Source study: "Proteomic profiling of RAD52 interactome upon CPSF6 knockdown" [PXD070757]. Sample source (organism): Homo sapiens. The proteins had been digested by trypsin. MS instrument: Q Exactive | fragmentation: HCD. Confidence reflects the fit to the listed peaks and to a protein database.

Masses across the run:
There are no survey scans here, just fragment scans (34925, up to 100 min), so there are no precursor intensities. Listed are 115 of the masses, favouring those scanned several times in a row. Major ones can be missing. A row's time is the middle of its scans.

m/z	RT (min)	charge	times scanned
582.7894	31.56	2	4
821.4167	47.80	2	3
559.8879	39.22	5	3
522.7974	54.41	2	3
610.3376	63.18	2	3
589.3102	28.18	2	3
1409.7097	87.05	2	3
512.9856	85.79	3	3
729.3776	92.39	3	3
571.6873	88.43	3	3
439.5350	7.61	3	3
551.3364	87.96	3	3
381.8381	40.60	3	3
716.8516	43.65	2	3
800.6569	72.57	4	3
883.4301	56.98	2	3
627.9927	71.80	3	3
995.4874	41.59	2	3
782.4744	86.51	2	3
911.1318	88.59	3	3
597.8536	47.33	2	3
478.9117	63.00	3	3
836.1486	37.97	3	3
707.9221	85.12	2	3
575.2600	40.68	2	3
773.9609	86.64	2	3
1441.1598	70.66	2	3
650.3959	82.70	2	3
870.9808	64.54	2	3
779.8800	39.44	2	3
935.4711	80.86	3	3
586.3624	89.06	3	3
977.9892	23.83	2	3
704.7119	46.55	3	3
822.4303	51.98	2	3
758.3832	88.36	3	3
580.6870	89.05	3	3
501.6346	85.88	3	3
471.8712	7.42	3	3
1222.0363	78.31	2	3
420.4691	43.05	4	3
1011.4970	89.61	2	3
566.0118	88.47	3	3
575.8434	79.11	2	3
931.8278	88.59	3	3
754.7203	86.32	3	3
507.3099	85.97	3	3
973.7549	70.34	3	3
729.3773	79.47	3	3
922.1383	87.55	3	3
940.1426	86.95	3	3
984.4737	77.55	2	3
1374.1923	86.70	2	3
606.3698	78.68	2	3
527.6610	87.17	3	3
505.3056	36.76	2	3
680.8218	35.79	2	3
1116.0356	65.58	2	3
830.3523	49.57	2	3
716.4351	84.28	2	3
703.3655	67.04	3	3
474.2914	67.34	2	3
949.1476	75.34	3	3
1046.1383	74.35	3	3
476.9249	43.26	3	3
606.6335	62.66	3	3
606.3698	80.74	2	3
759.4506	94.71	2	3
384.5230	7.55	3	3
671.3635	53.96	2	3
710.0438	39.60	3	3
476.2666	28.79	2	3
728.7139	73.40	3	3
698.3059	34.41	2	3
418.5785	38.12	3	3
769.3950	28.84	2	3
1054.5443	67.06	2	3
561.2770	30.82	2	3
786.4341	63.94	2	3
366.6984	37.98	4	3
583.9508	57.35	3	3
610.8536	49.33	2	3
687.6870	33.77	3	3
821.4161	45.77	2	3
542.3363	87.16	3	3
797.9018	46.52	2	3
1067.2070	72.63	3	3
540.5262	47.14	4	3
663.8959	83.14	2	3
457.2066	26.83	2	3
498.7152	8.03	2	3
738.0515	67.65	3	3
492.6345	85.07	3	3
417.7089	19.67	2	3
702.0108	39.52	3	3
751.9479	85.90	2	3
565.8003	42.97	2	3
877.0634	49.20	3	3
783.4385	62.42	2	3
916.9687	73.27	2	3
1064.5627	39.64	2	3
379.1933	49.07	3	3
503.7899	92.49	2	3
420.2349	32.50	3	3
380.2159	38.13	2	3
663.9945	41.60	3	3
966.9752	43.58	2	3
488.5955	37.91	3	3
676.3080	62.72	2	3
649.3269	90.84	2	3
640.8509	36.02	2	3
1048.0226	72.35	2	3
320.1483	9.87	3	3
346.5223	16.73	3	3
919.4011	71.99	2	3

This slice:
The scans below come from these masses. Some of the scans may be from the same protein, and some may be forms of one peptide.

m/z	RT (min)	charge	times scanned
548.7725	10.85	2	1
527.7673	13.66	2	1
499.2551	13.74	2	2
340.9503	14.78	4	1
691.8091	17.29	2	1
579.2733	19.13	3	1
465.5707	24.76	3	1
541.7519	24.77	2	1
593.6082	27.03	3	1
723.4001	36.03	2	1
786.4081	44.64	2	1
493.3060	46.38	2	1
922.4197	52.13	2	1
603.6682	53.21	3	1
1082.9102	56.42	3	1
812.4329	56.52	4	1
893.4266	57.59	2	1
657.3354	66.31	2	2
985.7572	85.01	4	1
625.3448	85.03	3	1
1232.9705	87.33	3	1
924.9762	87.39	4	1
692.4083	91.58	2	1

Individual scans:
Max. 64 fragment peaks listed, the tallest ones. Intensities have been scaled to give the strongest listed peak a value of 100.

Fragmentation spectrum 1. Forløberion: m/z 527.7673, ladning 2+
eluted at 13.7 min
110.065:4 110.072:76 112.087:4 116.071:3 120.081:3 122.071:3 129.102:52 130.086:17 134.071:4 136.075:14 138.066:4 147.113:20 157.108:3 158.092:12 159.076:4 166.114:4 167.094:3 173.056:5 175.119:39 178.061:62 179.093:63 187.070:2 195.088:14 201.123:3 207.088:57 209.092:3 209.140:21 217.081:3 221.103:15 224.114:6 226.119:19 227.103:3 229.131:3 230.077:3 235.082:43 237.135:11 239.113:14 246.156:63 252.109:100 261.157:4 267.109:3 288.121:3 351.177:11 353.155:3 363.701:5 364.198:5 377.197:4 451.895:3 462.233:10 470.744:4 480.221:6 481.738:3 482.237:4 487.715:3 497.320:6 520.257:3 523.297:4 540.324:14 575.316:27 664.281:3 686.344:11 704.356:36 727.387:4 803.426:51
Interpreted peaks: immonium H (110.07) | immonium R-17 (112.09) | y1-18 (157.11) | y1-17 (158.09) | y1 (175.12) | int. LS (201.12) | int. HV-28 (209.14) | int. SE (217.08) | a2 (224.11) | y2-17 (229.13) | int. HV (237.14) | y2 (246.16) | b2 (252.11) | int. SEA (288.12) | b3 (351.18) | y4 (462.23) | y8(2+) (470.74) | b4 (480.22) | y5 (575.32) | y6-18 (686.34) | y6 (704.36) | y7 (803.43)
Leading candidate: [Carbamidomethyl]-GHVELSEAR, probability 85%; or something unlisted, probability 15%
Protein: Zinc finger CCCH-type antiviral protein 1-like (ZC3HAV1L, Q96H79)

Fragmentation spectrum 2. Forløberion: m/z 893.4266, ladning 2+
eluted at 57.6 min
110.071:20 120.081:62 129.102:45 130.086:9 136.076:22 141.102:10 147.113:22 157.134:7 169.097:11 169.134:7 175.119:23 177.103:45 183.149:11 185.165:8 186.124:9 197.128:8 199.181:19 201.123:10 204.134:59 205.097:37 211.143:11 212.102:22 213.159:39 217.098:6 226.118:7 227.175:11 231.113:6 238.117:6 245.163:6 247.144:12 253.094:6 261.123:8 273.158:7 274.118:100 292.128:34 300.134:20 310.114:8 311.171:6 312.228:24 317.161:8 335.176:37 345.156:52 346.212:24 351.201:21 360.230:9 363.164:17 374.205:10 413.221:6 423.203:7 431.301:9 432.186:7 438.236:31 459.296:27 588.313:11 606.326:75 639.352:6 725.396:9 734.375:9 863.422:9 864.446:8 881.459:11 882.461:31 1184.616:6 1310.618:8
Interpreted peaks: immonium F (120.08) | y1-18 (129.10) | y1-17 (130.09) | int. AP-28 (141.10) | y1 (147.11) | int. AP (169.10) | a2 (177.10) | y2-18 (186.12) | int. IS (201.12) | y2 (204.13) | b2 (205.10) | int. GAP (226.12) | b3-18 (274.12) | b3 (292.13) | b4-18 (345.16) | y3 (351.20) | b4 (363.16) | y9-18(2+) (423.20) | y4 (438.24) | y6-18 (588.31) | y6 (606.33) | y8 (734.38) | y9 (863.42) | y13 (1310.62)
Leading candidate: GFSAISC[Carbamidomethyl]TVEGAPASFGK, probability 99%
Protein: Multivesicular body subunit 12A (MVB12A, Q96EY5)

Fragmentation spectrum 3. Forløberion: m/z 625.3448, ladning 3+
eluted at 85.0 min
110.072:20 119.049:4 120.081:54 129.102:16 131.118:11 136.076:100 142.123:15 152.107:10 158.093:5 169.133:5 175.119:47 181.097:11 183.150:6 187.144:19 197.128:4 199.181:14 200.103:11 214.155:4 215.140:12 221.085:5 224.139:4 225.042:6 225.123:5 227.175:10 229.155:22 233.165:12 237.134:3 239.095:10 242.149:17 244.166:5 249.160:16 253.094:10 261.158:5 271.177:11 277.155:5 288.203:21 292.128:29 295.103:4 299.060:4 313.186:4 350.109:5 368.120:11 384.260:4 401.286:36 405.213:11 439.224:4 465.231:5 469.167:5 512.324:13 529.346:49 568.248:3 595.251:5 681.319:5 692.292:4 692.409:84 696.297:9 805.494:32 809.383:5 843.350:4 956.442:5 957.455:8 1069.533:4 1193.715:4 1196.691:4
Interpreted peaks: immonium H (110.07) | immonium F (120.08) | immonium Y (136.08) | y1-17 (158.09) | y1 (175.12) | a2 (187.14) | b2-18 (197.13) | int. LI-28 (199.18) | int. QI-28 (214.16) | b2 (215.14) | int. LI (227.18) | int. FL-28 (233.17) | int. HV (237.13) | int. QI (242.15) | int. IY-28 (249.16) | int. DH (253.09) | int. FL (261.16) | y2-17 (271.18) | int. IY (277.16) | y2 (288.20) | int. YQ (292.13) | int. DDH (368.12) | y3-17 (384.26) | y3 (401.29) | int. IYQ (405.21) | int. TDDH (469.17) | y4-17 (512.32) | y4 (529.35) | b6 (681.32) | y5 (692.41) | y6 (805.49) | b7 (809.38) | b8 (956.44) | b9 (1069.53) | y9 (1193.72)
Leading candidate: LTDDHVQFLIYQILR, probability 99%
Protein: Mitogen-activated protein kinase 14 (MAPK14, Q16539)

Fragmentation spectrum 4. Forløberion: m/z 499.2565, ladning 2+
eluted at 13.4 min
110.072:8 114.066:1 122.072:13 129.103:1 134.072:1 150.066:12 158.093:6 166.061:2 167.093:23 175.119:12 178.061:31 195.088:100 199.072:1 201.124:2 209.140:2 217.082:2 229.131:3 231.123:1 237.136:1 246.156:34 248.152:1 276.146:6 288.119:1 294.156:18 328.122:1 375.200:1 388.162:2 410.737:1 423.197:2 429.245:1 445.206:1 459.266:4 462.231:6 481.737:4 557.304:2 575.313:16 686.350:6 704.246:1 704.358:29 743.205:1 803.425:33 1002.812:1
Against scan 1, this peptide measures about 57.02 Da lighter. Shared peaks include that scan's y1, y2, y4, y5, y6 and y7. Shifted by that mass: that scan's b2 to 195.09, b3 to 294.16, b4 to 423.20.
Interpreted peaks: immonium H (110.07) | y1-17 (158.09) | a2 (167.09) | y1 (175.12) | b2 (195.09) | int. SE-18 (199.07) | int. LS (201.12) | int. HV-28 (209.14) | int. SE (217.08) | y2-17 (229.13) | int. HV (237.14) | y2 (246.16) | b3-18 (276.15) | int. SEA (288.12) | b3 (294.16) | y3 (375.20) | b4 (423.20) | y4-17 (445.21) | y4 (462.23) | y5-18 (557.30) | y5 (575.31) | y6-18 (686.35) | y6 (704.36) | y7 (803.43)
Leading candidate: GHVELSEAR, probability 99%
Protein: Zinc finger CCCH-type antiviral protein 1-like (ZC3HAV1L, Q96H79)

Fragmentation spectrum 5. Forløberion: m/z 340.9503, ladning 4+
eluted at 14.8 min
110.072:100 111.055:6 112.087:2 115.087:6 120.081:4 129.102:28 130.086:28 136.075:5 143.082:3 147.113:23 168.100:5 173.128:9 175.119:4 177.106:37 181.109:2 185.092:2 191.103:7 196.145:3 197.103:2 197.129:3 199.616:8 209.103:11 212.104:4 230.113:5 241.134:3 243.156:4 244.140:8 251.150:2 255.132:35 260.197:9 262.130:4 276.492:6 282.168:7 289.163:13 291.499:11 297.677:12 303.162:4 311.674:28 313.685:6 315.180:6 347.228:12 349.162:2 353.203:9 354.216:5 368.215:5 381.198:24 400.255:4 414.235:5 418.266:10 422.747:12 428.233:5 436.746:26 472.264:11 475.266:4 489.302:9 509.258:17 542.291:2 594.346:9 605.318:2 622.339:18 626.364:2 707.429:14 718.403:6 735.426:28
Interpreted peaks: immonium H (110.07) | immonium R-17 (112.09) | int. AA-28 (115.09) | y1-18 (129.10) | y1-17 (130.09) | int. AA (143.08) | y1 (147.11) | int. HA-28 (181.11) | b3(2+) (191.10) | int. HA (209.10) | int. AAS-18 (212.10) | int. AAS (230.11) | b2 (244.14) | int. IH (251.15) | b4(2+) (255.13) | y2 (260.20) | b7(3+) (291.50) | b5-17(2+) (303.16) | b5(2+) (311.67) | y6(2+) (313.69) | b8(3+) (315.18) | y3 (347.23) | a3 (353.20) | b6(2+) (368.22) | b3 (381.20) | y4-18 (400.26) | y4 (418.27) | b7-17(2+) (428.23) | b7(2+) (436.75) | b8(2+) (472.26) | y5 (489.30) | b4 (509.26) | b10-18(2+) (542.29) | a5 (594.35) | b5-17 (605.32) | b5 (622.34) | y6 (626.36) | a6 (707.43) | b6-17 (718.40) | b6 (735.43)
Leading candidate: RSHQLIHAASLK, probability 99%
Protein: Zinc finger CCCH-type antiviral protein 1-like (ZC3HAV1L, Q96H79)

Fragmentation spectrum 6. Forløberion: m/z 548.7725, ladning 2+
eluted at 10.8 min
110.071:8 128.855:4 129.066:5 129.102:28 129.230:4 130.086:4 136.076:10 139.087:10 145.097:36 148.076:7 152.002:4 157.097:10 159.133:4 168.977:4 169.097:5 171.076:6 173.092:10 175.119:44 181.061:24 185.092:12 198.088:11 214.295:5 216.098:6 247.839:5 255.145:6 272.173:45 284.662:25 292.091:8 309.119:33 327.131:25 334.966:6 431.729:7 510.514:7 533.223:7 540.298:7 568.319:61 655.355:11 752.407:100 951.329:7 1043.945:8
Interpreted peaks: int. PS-28 (157.10) | int. PA (169.10) | y1 (175.12) | int. PS (185.09) | int. SQ-18 (198.09) | int. SQ (216.10) | y2-17 (255.15) | y2 (272.17) | y5(2+) (284.66) | b3-18 (327.13) | y8-18(2+) (431.73) | y5 (568.32) | y6 (655.36) | y7 (752.41)
Leading candidate: ESQPSPAQPR, probability 99%
Protein: F-box only protein 31 (FBXO31, Q5XUX0)

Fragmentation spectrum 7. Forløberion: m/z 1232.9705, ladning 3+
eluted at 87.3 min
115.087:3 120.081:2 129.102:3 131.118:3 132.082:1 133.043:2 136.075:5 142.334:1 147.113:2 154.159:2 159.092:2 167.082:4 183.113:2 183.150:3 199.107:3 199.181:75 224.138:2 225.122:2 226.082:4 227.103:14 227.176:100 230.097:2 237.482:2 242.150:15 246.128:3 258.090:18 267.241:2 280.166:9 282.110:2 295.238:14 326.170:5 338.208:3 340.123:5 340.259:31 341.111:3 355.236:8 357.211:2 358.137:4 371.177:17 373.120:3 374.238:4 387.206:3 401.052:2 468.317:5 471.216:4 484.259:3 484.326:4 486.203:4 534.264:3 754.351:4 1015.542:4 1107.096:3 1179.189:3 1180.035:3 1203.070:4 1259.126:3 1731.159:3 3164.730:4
Interpreted peaks: y1-18 (129.10) | immonium C(cam) (133.04) | immonium Y (136.08) | y1 (147.11) | int. PE-28 (199.11) | a2 (199.18) | int. PE (227.10) | b2 (227.18) | int. PC[Carbamidomethyl]-28 (230.10) | int. LQ (242.15) | int. PC[Carbamidomethyl] (258.09) | int. PEV (326.17) | b3 (340.26) | int. LLQ (355.24) | y3-17 (357.21) | int. QND (358.14) | y3 (374.24) | int. C[Carbamidomethyl]LL (387.21) | int. LLLQ (468.32) | int. LQND (471.22) | int. PC[Carbamidomethyl]LL (484.26) | int. DPC[Carbamidomethyl]L (486.20) | y4 (534.26) | y6 (754.35) | y21(2+) (1259.13)
Leading candidate: ILLLQNDPC[Carbamidomethyl]LLPEVC[Carbamidomethyl]LLYNKGEALYGYC[Carbamidomethyl]NLK, probability 60%; or something unlisted, probability 40%
Protein: Zinc finger CCCH-type antiviral protein 1-like (ZC3HAV1L, Q96H79), if the peptide is right

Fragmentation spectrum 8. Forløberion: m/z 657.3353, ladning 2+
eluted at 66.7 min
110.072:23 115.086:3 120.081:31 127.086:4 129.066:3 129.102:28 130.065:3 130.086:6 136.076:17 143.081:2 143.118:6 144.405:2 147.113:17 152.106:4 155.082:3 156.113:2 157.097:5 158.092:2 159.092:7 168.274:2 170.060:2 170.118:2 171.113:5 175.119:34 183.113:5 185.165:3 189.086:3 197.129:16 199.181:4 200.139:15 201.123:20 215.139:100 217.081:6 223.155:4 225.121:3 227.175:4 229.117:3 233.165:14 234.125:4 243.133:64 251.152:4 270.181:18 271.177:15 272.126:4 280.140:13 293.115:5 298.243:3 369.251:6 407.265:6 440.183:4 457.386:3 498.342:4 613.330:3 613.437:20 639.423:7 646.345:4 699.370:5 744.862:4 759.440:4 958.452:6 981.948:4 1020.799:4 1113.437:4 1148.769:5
Interpreted peaks: no assignments
Leading candidate: no peptide assigned

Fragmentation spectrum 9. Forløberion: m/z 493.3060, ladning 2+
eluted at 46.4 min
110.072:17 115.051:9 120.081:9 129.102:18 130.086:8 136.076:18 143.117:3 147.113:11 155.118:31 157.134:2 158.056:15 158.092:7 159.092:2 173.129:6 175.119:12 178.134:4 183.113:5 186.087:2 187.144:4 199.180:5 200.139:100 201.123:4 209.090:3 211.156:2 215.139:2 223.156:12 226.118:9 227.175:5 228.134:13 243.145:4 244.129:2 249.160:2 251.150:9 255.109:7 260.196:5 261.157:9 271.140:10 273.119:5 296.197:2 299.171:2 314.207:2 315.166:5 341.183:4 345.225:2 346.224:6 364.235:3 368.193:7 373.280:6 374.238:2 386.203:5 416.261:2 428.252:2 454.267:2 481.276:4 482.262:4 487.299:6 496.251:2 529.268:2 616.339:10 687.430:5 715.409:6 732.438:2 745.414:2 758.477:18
Interpreted peaks: b1 (115.05) | y1-18 (129.10) | y1-17 (130.09) | y1 (147.11) | a2 (158.09) | b2 (186.09) | y2-18 (243.15) | y2-17 (244.13) | y2 (261.16) | b3 (299.17) | b4-18 (368.19) | y3 (374.24) | b4 (386.20) | b5-18 (481.28) | y6 (687.43)
Leading candidate: [Carbamyl]-AALSILLNK, probability 40%; or something unlisted, probability 60%
Protein: Cortactin-binding protein 2 (CTTNBP2, Q8WZ74), if the peptide is right

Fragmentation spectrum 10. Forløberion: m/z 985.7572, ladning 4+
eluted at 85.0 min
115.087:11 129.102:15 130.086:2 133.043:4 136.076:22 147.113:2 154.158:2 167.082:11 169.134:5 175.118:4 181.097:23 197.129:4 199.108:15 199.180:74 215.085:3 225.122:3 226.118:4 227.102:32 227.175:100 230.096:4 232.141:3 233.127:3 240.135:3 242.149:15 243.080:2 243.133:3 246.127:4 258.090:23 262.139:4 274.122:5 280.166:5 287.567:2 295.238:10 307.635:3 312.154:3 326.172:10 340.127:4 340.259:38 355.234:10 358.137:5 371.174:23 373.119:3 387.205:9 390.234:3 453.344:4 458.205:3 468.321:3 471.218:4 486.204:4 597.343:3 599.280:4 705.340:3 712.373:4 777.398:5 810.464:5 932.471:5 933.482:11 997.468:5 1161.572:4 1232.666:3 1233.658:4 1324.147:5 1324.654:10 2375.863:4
Interpreted peaks: y1-18 (129.10) | y1-17 (130.09) | immonium C(cam) (133.04) | immonium Y (136.08) | y1 (147.11) | int. PE-28 (199.11) | a2 (199.18) | int. PE (227.10) | b2 (227.18) | int. PC[Carbamidomethyl]-28 (230.10) | int. LQ (242.15) | int. C[Carbamidomethyl]L-28 (246.13) | int. PC[Carbamidomethyl] (258.09) | y2 (262.14) | int. C[Carbamidomethyl]L (274.12) | int. PEV (326.17) | b3 (340.26) | int. LLQ (355.23) | int. QND (358.14) | int. PC[Carbamidomethyl]L (371.17) | int. DPC[Carbamidomethyl] (373.12) | int. C[Carbamidomethyl]LL (387.21) | y3 (390.23) | b4 (453.34) | int. LLLQ (468.32) | int. LQND (471.22) | int. DPC[Carbamidomethyl]L (486.20) | int. PEVC[Carbamidomethyl]LL (712.37) | y6 (777.40) | b7 (810.46) | y8 (997.47) | y19(2+) (1161.57) | y22(2+) (1324.15) | y22(2+) M+1 (1324.65)
Leading candidate: ILLLQNDPC[Carbamidomethyl]LLPEVC[Carbamidomethyl]LLYNKGEALYGYC[Carbamidomethyl]NLKDK, probability 90%
Protein: Zinc finger CCCH-type antiviral protein 1-like (ZC3HAV1L, Q96H79)

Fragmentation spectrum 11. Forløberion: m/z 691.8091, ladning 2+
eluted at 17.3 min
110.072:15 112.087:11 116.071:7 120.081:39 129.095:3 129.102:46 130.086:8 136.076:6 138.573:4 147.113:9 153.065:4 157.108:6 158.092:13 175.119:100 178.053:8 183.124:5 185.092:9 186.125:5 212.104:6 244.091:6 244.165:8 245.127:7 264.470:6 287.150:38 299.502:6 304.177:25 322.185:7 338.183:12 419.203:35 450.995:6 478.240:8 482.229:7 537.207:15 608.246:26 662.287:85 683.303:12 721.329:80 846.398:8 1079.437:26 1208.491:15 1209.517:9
Interpreted peaks: immonium R-17 (112.09) | immonium F (120.08) | y1-18 (157.11) | y1-17 (158.09) | y1 (175.12) | int. DQ (244.09) | b2-17 (287.15) | b2 (304.18) | b3 (419.20) | y4 (537.21) | y5 (608.25) | b5 (662.29) | precursor-17(2+) (683.30) | y6 (721.33) | b7 (846.40) | y9 (1079.44) | b10 (1208.49)
Leading candidate: FRDQDLASC[Carbamidomethyl]DR, probability 99%
Protein: Putative RNA-binding protein Luc7-like 2 (LUC7L2, Q9Y383)

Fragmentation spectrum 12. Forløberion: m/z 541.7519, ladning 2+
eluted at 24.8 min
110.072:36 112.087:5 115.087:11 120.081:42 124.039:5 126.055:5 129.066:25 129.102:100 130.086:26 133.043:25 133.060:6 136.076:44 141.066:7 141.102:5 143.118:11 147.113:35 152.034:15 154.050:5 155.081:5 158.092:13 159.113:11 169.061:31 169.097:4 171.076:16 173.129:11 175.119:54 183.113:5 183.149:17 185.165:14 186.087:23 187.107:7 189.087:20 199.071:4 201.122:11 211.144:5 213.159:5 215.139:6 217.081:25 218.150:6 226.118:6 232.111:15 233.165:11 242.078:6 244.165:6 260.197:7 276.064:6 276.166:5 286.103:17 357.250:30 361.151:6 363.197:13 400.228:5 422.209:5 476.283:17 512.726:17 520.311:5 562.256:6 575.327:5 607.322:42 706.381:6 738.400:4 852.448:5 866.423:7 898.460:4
Interpreted peaks: immonium R-17 (112.09) | immonium C(cam) (133.04) | y1-17 (158.09) | y1 (175.12) | a2 (189.09) | b2-18 (199.07) | b2 (217.08) | y2 (276.17) | y3 (363.20) | y4 (476.28) | y5 (607.32) | y7 (866.42)
Leading candidate: TDC[Carbamidomethyl]VMISTR, probability 99%
Protein: TLC domain-containing protein 3A (TLCD3A, Q8TBR7)

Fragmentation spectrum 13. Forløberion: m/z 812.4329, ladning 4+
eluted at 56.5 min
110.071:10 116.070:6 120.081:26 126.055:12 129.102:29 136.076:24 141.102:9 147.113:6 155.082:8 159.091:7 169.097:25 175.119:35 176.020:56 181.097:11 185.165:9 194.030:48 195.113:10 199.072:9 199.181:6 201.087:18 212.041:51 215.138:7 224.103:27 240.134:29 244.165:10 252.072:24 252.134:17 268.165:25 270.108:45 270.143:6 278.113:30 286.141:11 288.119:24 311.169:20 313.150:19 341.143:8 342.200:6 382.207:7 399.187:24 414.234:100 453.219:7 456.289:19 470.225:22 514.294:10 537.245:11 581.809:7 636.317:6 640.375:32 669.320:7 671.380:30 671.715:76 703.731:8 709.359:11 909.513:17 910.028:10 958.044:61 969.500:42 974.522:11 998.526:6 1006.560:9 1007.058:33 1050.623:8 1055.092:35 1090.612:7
Interpreted peaks: y1 (175.12) | b2-18 (199.07) | int. AAP (240.13) | int. APT-18 (252.13) | b3-18 (270.11) | int. APT (270.14) | b3 (288.12) | int. AAPA (311.17) | b4-18 (341.14) | int. PTAE (399.19) | y4 (456.29) | int. PTAEA (470.23) | y6 (640.38) | b8 (669.32) | y19(3+) (671.38) | y20(3+) (703.73) | y17(2+) (909.51) | y18(2+) (958.04) | y19(2+) (1006.56) | y20(2+) (1055.09) | y21(2+) (1090.61)
Leading candidate: ESAAPAAAPTAEAPPPSVVTRPEPQALPSPAIR, probability 90%
Protein: Probable ATP-dependent RNA helicase DDX17 (DDX17, Q92841)

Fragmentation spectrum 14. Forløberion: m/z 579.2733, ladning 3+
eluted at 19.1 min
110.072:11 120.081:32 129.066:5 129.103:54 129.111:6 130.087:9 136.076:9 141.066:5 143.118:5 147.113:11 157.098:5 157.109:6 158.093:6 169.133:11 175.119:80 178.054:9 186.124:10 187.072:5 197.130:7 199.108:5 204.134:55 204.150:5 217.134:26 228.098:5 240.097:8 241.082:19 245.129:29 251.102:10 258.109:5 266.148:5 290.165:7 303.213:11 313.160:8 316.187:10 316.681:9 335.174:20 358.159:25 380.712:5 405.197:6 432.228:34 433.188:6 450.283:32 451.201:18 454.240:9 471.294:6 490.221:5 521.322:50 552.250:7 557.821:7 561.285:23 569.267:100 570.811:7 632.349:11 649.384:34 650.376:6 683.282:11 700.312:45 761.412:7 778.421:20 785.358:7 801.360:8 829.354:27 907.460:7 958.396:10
Interpreted peaks: immonium F (120.08) | y1-18 (157.11) | y1-17 (158.09) | y1 (175.12) | y3-17(2+) (217.13) | int. EQ-18 (240.10) | int. EQ (258.11) | y2 (303.21) | y5-17(2+) (316.68) | y6-18(2+) (380.71) | y3 (450.28) | b4 (454.24) | y4 (521.32) | b5-17 (552.25) | b5 (569.27) | y5-17 (632.35) | y5 (649.38) | b6-17 (683.28) | b6 (700.31) | y6 (778.42) | a7 (801.36) | b7 (829.35) | y7 (907.46) | b8 (958.40)
Leading candidate: RPAEDMEEEQAFKR, probability 99%
Protein: Heterogeneous nuclear ribonucleoprotein K (HNRNPK, P61978)

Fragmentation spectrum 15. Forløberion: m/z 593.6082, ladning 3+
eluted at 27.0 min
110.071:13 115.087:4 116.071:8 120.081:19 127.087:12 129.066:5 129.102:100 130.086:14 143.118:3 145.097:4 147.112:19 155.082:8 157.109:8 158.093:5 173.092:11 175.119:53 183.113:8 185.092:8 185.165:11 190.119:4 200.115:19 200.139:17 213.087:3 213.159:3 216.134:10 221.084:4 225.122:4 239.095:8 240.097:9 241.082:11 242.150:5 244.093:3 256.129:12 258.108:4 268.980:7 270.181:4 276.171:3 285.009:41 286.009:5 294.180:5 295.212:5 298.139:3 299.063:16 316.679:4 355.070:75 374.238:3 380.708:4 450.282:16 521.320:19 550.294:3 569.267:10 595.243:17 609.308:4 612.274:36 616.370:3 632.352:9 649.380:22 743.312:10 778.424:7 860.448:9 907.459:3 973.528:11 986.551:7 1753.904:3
Relative to scan 14, the neutral mass is about 43.00 Da heavier. Recurring here: that scan's y1, y3, y4, y5, y6 and y7. Shifted by that mass: scan 14's b5 to 612.27, b6 to 743.31.
Interpreted peaks: immonium F (120.08) | y1-18 (157.11) | y1-17 (158.09) | y1 (175.12) | b1 (200.12) | int. PAE (298.14) | y5-17(2+) (316.68) | y6-18(2+) (380.71) | y3 (450.28) | y4 (521.32) | b5-17 (595.24) | b5 (612.27) | y5-17 (632.35) | y5 (649.38) | b6 (743.31) | y6 (778.42) | y7 (907.46)
Leading candidate: [Carbamyl]-RPAEDMEEEQAFKR, probability 85%; or something unlisted, probability 15%
Protein: Heterogeneous nuclear ribonucleoprotein K (HNRNPK, P61978)

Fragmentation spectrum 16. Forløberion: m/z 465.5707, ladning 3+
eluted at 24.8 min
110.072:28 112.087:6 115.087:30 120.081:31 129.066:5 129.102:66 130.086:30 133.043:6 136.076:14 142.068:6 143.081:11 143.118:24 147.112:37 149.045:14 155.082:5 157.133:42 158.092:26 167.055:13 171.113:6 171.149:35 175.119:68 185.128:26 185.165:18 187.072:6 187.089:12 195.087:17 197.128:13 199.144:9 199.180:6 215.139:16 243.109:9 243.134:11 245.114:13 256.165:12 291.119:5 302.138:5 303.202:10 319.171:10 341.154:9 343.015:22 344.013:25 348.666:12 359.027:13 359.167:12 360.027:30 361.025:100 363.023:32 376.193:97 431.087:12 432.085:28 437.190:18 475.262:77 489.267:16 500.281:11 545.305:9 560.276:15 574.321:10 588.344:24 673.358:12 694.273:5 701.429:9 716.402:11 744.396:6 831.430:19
Interpreted peaks: immonium H (110.07) | immonium R-17 (112.09) | immonium C(cam) (133.04) | y1-17 (158.09) | y1 (175.12) | b2 (195.09) | b3-18 (291.12) | y3 (319.17) | y4-17 (359.17) | y4 (376.19) | b4 (437.19) | y5 (475.26) | y6 (588.34) | b6 (694.27) | y7 (701.43)
Leading candidate: GHNQPC[Carbamidomethyl]LLVGSGR, probability 99%
Protein: Multifunctional protein CAD (CAD, P27708)

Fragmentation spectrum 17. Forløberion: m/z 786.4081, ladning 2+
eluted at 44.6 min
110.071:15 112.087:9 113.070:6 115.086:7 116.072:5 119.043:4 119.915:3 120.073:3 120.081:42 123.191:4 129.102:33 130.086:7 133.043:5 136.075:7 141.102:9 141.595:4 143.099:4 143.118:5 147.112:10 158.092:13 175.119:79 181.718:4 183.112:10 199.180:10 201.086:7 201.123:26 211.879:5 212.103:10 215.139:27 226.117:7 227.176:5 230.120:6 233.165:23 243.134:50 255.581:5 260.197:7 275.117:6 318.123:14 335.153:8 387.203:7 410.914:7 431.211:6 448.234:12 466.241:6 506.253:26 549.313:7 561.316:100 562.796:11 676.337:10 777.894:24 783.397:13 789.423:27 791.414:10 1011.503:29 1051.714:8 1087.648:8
Interpreted peaks: immonium H (110.07) | immonium R-17 (112.09) | immonium F (120.08) | immonium C(cam) (133.04) | y1-17 (158.09) | y1 (175.12) | int. LI-28 (199.18) | int. LI (227.18) | a2 (233.17) | y2-17 (318.12) | y2 (335.15) | int. LIC[Carbamidomethyl] (387.20) | y3-17 (431.21) | y3 (448.23) | b8(2+) (506.25) | y4 (561.32) | b9(2+) (562.80) | y5 (676.34) | precursor-17(2+) (777.89) | b6 (783.40) | y6 (789.42) | b8 (1011.50)
Leading candidate: FLNRHDLDLIC[Carbamidomethyl]R, probability 99%
Protein: Serine/threonine-protein phosphatase PP1-beta catalytic subunit (PPP1CB, P62140)

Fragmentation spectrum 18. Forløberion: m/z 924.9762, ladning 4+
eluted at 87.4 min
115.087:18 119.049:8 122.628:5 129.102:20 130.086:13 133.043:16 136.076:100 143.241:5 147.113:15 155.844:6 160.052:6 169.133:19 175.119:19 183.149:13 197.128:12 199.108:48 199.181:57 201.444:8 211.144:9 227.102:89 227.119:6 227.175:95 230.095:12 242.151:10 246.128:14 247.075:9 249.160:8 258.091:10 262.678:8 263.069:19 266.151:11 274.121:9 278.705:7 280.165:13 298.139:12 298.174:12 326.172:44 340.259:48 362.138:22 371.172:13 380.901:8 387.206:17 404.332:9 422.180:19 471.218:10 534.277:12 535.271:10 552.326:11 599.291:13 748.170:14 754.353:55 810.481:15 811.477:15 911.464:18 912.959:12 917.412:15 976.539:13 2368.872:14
Compared with scan 10, this peptide measures about 243.12 Da lighter. Recurring here: scan 10's b2, b3, b7 and y1. Shifted by that mass: that scan's y6 to 534.28 (y4 here), y8 to 754.35 (y6 here).
Interpreted peaks: y1-18 (129.10) | y1-17 (130.09) | immonium C(cam) (133.04) | immonium Y (136.08) | y1 (147.11) | a2 (199.18) | b2 (227.18) | int. PEV (326.17) | b3 (340.26) | int. PC[Carbamidomethyl]L (371.17) | int. C[Carbamidomethyl]LL (387.21) | int. LQND (471.22) | y4 (534.28) | y6 (754.35) | b7 (810.48) | y7 (917.41)
Leading candidate: ILLLQNDPC[Carbamidomethyl]LLPEVC[Carbamidomethyl]LLYNKGEALYGYC[Carbamidomethyl]NLK, probability 60%; or something unlisted, probability 40%
Protein: Zinc finger CCCH-type antiviral protein 1-like (ZC3HAV1L, Q96H79), if the peptide is right

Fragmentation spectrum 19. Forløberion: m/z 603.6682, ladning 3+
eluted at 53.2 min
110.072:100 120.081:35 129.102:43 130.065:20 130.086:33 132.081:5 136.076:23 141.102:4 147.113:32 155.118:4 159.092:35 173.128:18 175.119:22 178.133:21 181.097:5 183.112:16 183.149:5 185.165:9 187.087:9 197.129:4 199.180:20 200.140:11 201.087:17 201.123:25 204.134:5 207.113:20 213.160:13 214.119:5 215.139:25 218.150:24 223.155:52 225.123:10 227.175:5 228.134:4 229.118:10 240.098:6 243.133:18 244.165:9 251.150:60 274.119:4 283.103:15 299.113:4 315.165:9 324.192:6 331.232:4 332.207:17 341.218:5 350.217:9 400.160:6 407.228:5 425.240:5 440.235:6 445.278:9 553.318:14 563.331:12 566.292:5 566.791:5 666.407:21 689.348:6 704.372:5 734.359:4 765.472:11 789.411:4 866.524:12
Interpreted peaks: immonium H (110.07) | y1-18 (129.10) | y1-17 (130.09) | immonium Y (136.08) | y1 (147.11) | int. LV-28 (185.17) | y2-18 (200.14) | y2-17 (201.12) | int. LV (213.16) | int. VN (214.12) | y2 (218.15) | a2 (223.16) | int. NI (228.13) | b2 (251.15) | y3 (331.23) | b3-18 (332.21) | b3 (350.22) | b5 (563.33) | b10(2+) (566.29) | b10(2+) M+1 (566.79) | b12(2+) (704.37)
Leading candidate: HLVVNIGTHC[Carbamidomethyl]YLALAK, probability 99%
Protein: CWF19-like protein 1 (CWF19L1, Q69YN2)

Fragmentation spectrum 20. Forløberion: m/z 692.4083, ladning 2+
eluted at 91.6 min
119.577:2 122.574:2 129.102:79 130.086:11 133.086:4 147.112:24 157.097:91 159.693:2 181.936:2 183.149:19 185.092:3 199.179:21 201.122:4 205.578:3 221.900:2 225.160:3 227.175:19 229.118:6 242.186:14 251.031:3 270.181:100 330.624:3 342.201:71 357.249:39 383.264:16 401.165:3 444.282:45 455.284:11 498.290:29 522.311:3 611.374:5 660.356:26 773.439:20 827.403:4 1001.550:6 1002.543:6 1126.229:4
Interpreted peaks: a1 (129.10) | y1-17 (130.09) | y1 (147.11) | b1 (157.10) | int. SP (185.09) | int. IL-28 (199.18) | int. IS (201.12) | int. IL (227.18) | int. LD (229.12) | a2 (242.19) | b2 (270.18) | int. ILD (342.20) | y3 (357.25) | b3 (383.26) | int. SESP (401.17) | y4 (444.28) | int. ILDL (455.28) | b4 (498.29) | b5 (611.37) | y6 (660.36) | y7 (773.44) | y9 (1001.55)
Leading candidate: [Carbamyl]-IILDLISESPIK, probability 90%
Protein: Heterogeneous nuclear ribonucleoprotein K (HNRNPK, P61978)

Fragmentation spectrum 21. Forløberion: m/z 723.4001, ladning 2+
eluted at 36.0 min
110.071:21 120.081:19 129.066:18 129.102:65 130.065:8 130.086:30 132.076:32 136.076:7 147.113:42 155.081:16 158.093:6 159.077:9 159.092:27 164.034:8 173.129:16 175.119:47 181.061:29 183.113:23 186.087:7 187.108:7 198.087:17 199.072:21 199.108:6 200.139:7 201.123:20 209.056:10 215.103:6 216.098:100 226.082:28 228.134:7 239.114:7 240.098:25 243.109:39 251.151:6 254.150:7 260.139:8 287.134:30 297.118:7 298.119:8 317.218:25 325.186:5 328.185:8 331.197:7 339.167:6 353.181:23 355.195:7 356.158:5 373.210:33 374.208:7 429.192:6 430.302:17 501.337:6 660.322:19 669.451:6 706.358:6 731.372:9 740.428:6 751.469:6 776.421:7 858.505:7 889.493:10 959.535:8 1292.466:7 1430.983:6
Interpreted peaks: y1-18 (129.10) | y1-17 (130.09) | y1 (147.11) | b2-18 (198.09) | b2-17 (199.07) | b2 (216.10) | b3 (287.13) | y3 (317.22) | b4-18 (356.16) | int. ASLT (373.21) | y4 (430.30) | y5 (501.34) | y7-17 (740.43) | y8 (858.51)
Leading candidate: SQASLTTQQAIGLK, probability 99%
Protein: DNA polymerase lambda (POLL, Q9UGP5)

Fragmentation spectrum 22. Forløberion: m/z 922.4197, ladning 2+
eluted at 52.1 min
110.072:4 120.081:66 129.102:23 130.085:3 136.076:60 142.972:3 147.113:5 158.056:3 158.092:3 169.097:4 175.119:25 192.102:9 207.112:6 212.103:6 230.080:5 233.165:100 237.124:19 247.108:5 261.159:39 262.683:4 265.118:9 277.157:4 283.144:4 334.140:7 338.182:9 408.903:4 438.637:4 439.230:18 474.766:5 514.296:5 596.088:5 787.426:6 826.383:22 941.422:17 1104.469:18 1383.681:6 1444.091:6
Interpreted peaks: immonium F (120.08) | immonium Y (136.08) | y1-17 (158.09) | y1 (175.12) | a2 (233.17) | int. YT-28 (237.12) | int. YT-18 (247.11) | b2 (261.16) | int. YT (265.12) | y2 (338.18) | y3 (439.23) | y6 (826.38) | y7 (941.42) | y8 (1104.47)
Leading candidate: FIYTSQYDNC[Carbamidomethyl]LTYR, probability 99%
Protein: F-box only protein 31 (FBXO31, Q5XUX0)

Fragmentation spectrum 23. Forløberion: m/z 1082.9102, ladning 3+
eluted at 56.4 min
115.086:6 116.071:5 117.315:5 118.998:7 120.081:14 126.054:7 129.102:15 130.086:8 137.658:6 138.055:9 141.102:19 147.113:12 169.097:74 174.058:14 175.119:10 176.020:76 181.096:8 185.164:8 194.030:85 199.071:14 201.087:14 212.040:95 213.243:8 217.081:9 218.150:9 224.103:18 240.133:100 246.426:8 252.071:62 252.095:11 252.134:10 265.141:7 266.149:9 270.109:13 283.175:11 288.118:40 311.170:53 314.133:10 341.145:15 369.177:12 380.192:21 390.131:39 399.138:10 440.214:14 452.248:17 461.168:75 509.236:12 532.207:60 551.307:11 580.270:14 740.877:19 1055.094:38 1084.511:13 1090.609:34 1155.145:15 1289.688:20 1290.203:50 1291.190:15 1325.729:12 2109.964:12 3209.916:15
The same neutral mass as scan 13, at another charge and at about the same time. The peaks in common include that scan's b3, y1, y20(2+) and y21(2+).
Interpreted peaks: y1 (175.12) | b2-18 (199.07) | b2 (217.08) | b3-18 (270.11) | b3 (288.12) | b4-18 (341.15) | b6-18 (509.24) | b7-18 (580.27) | y20(2+) (1055.09) | y21(2+) (1090.61) | y22(2+) (1155.15) | y25(2+) (1289.69)
Leading candidate: ESAAPAAAPTAEAPPPSVVTRPEPQALPSPAIR, probability 60%; or something unlisted, probability 40%
Protein: Probable ATP-dependent RNA helicase DDX17 (DDX17, Q92841), if the peptide is right

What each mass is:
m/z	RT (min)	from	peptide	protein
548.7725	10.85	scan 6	ESQPSPAQPR	FBXO31
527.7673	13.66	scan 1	[Carbamidomethyl]-GHVELSEAR	ZC3HAV1L
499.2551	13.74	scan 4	GHVELSEAR	ZC3HAV1L
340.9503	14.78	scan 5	RSHQLIHAASLK	ZC3HAV1L
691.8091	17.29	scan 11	FRDQDLASC[Carbamidomethyl]DR	LUC7L2
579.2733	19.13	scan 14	RPAEDMEEEQAFKR	HNRNPK
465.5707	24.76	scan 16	GHNQPC[Carbamidomethyl]LLVGSGR	CAD
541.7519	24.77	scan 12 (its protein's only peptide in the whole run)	TDC[Carbamidomethyl]VMISTR	TLCD3A (rests on one peptide)
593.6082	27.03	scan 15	[Carbamyl]-RPAEDMEEEQAFKR	HNRNPK
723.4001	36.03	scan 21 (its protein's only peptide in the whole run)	SQASLTTQQAIGLK	POLL (rests on one peptide)
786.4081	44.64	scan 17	FLNRHDLDLIC[Carbamidomethyl]R	PPP1CB
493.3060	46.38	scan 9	[Carbamyl]-AALSILLNK (only a guess)	CTTNBP2, if the peptide is right
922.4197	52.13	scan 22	FIYTSQYDNC[Carbamidomethyl]LTYR	FBXO31
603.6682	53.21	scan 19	HLVVNIGTHC[Carbamidomethyl]YLALAK	CWF19L1
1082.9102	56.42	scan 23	ESAAPAAAPTAEAPPPSVVTRPEPQALPSPAIR (uncertain)	DDX17, if the peptide is right
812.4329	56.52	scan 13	ESAAPAAAPTAEAPPPSVVTRPEPQALPSPAIR	DDX17
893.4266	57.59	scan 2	GFSAISC[Carbamidomethyl]TVEGAPASFGK	MVB12A
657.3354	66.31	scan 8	unknown	-
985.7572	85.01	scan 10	ILLLQNDPC[Carbamidomethyl]LLPEVC[Carbamidomethyl]LLYNKGEALYGYC[Carbamidomethyl]NLKDK	ZC3HAV1L
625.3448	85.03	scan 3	LTDDHVQFLIYQILR	MAPK14
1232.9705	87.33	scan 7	ILLLQNDPC[Carbamidomethyl]LLPEVC[Carbamidomethyl]LLYNKGEALYGYC[Carbamidomethyl]NLK (uncertain)	ZC3HAV1L, if the peptide is right
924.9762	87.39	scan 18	ILLLQNDPC[Carbamidomethyl]LLPEVC[Carbamidomethyl]LLYNKGEALYGYC[Carbamidomethyl]NLK (uncertain)	ZC3HAV1L, if the peptide is right
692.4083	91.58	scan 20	[Carbamyl]-IILDLISESPIK	HNRNPK

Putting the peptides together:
- Scans 1, 4, 5 and 10: 3 peptides of Zinc finger CCCH-type antiviral protein 1-like (ZC3HAV1L, Q96H79). These scans cover residues 28-36, 155-187 and 209-220 of its 300 residues. Scans 7 and 18 may belong here too.
- Scans 6 and 22: 2 peptides of F-box only protein 31 (FBXO31, Q5XUX0). These scans cover residues 274-287 and 399-408 of its 539 residues.
- Scans 14, 15 and 20: 2 peptides of Heterogeneous nuclear ribonucleoprotein K (HNRNPK, P61978). These scans cover residues 22-35 and 208-219 of its 463 residues.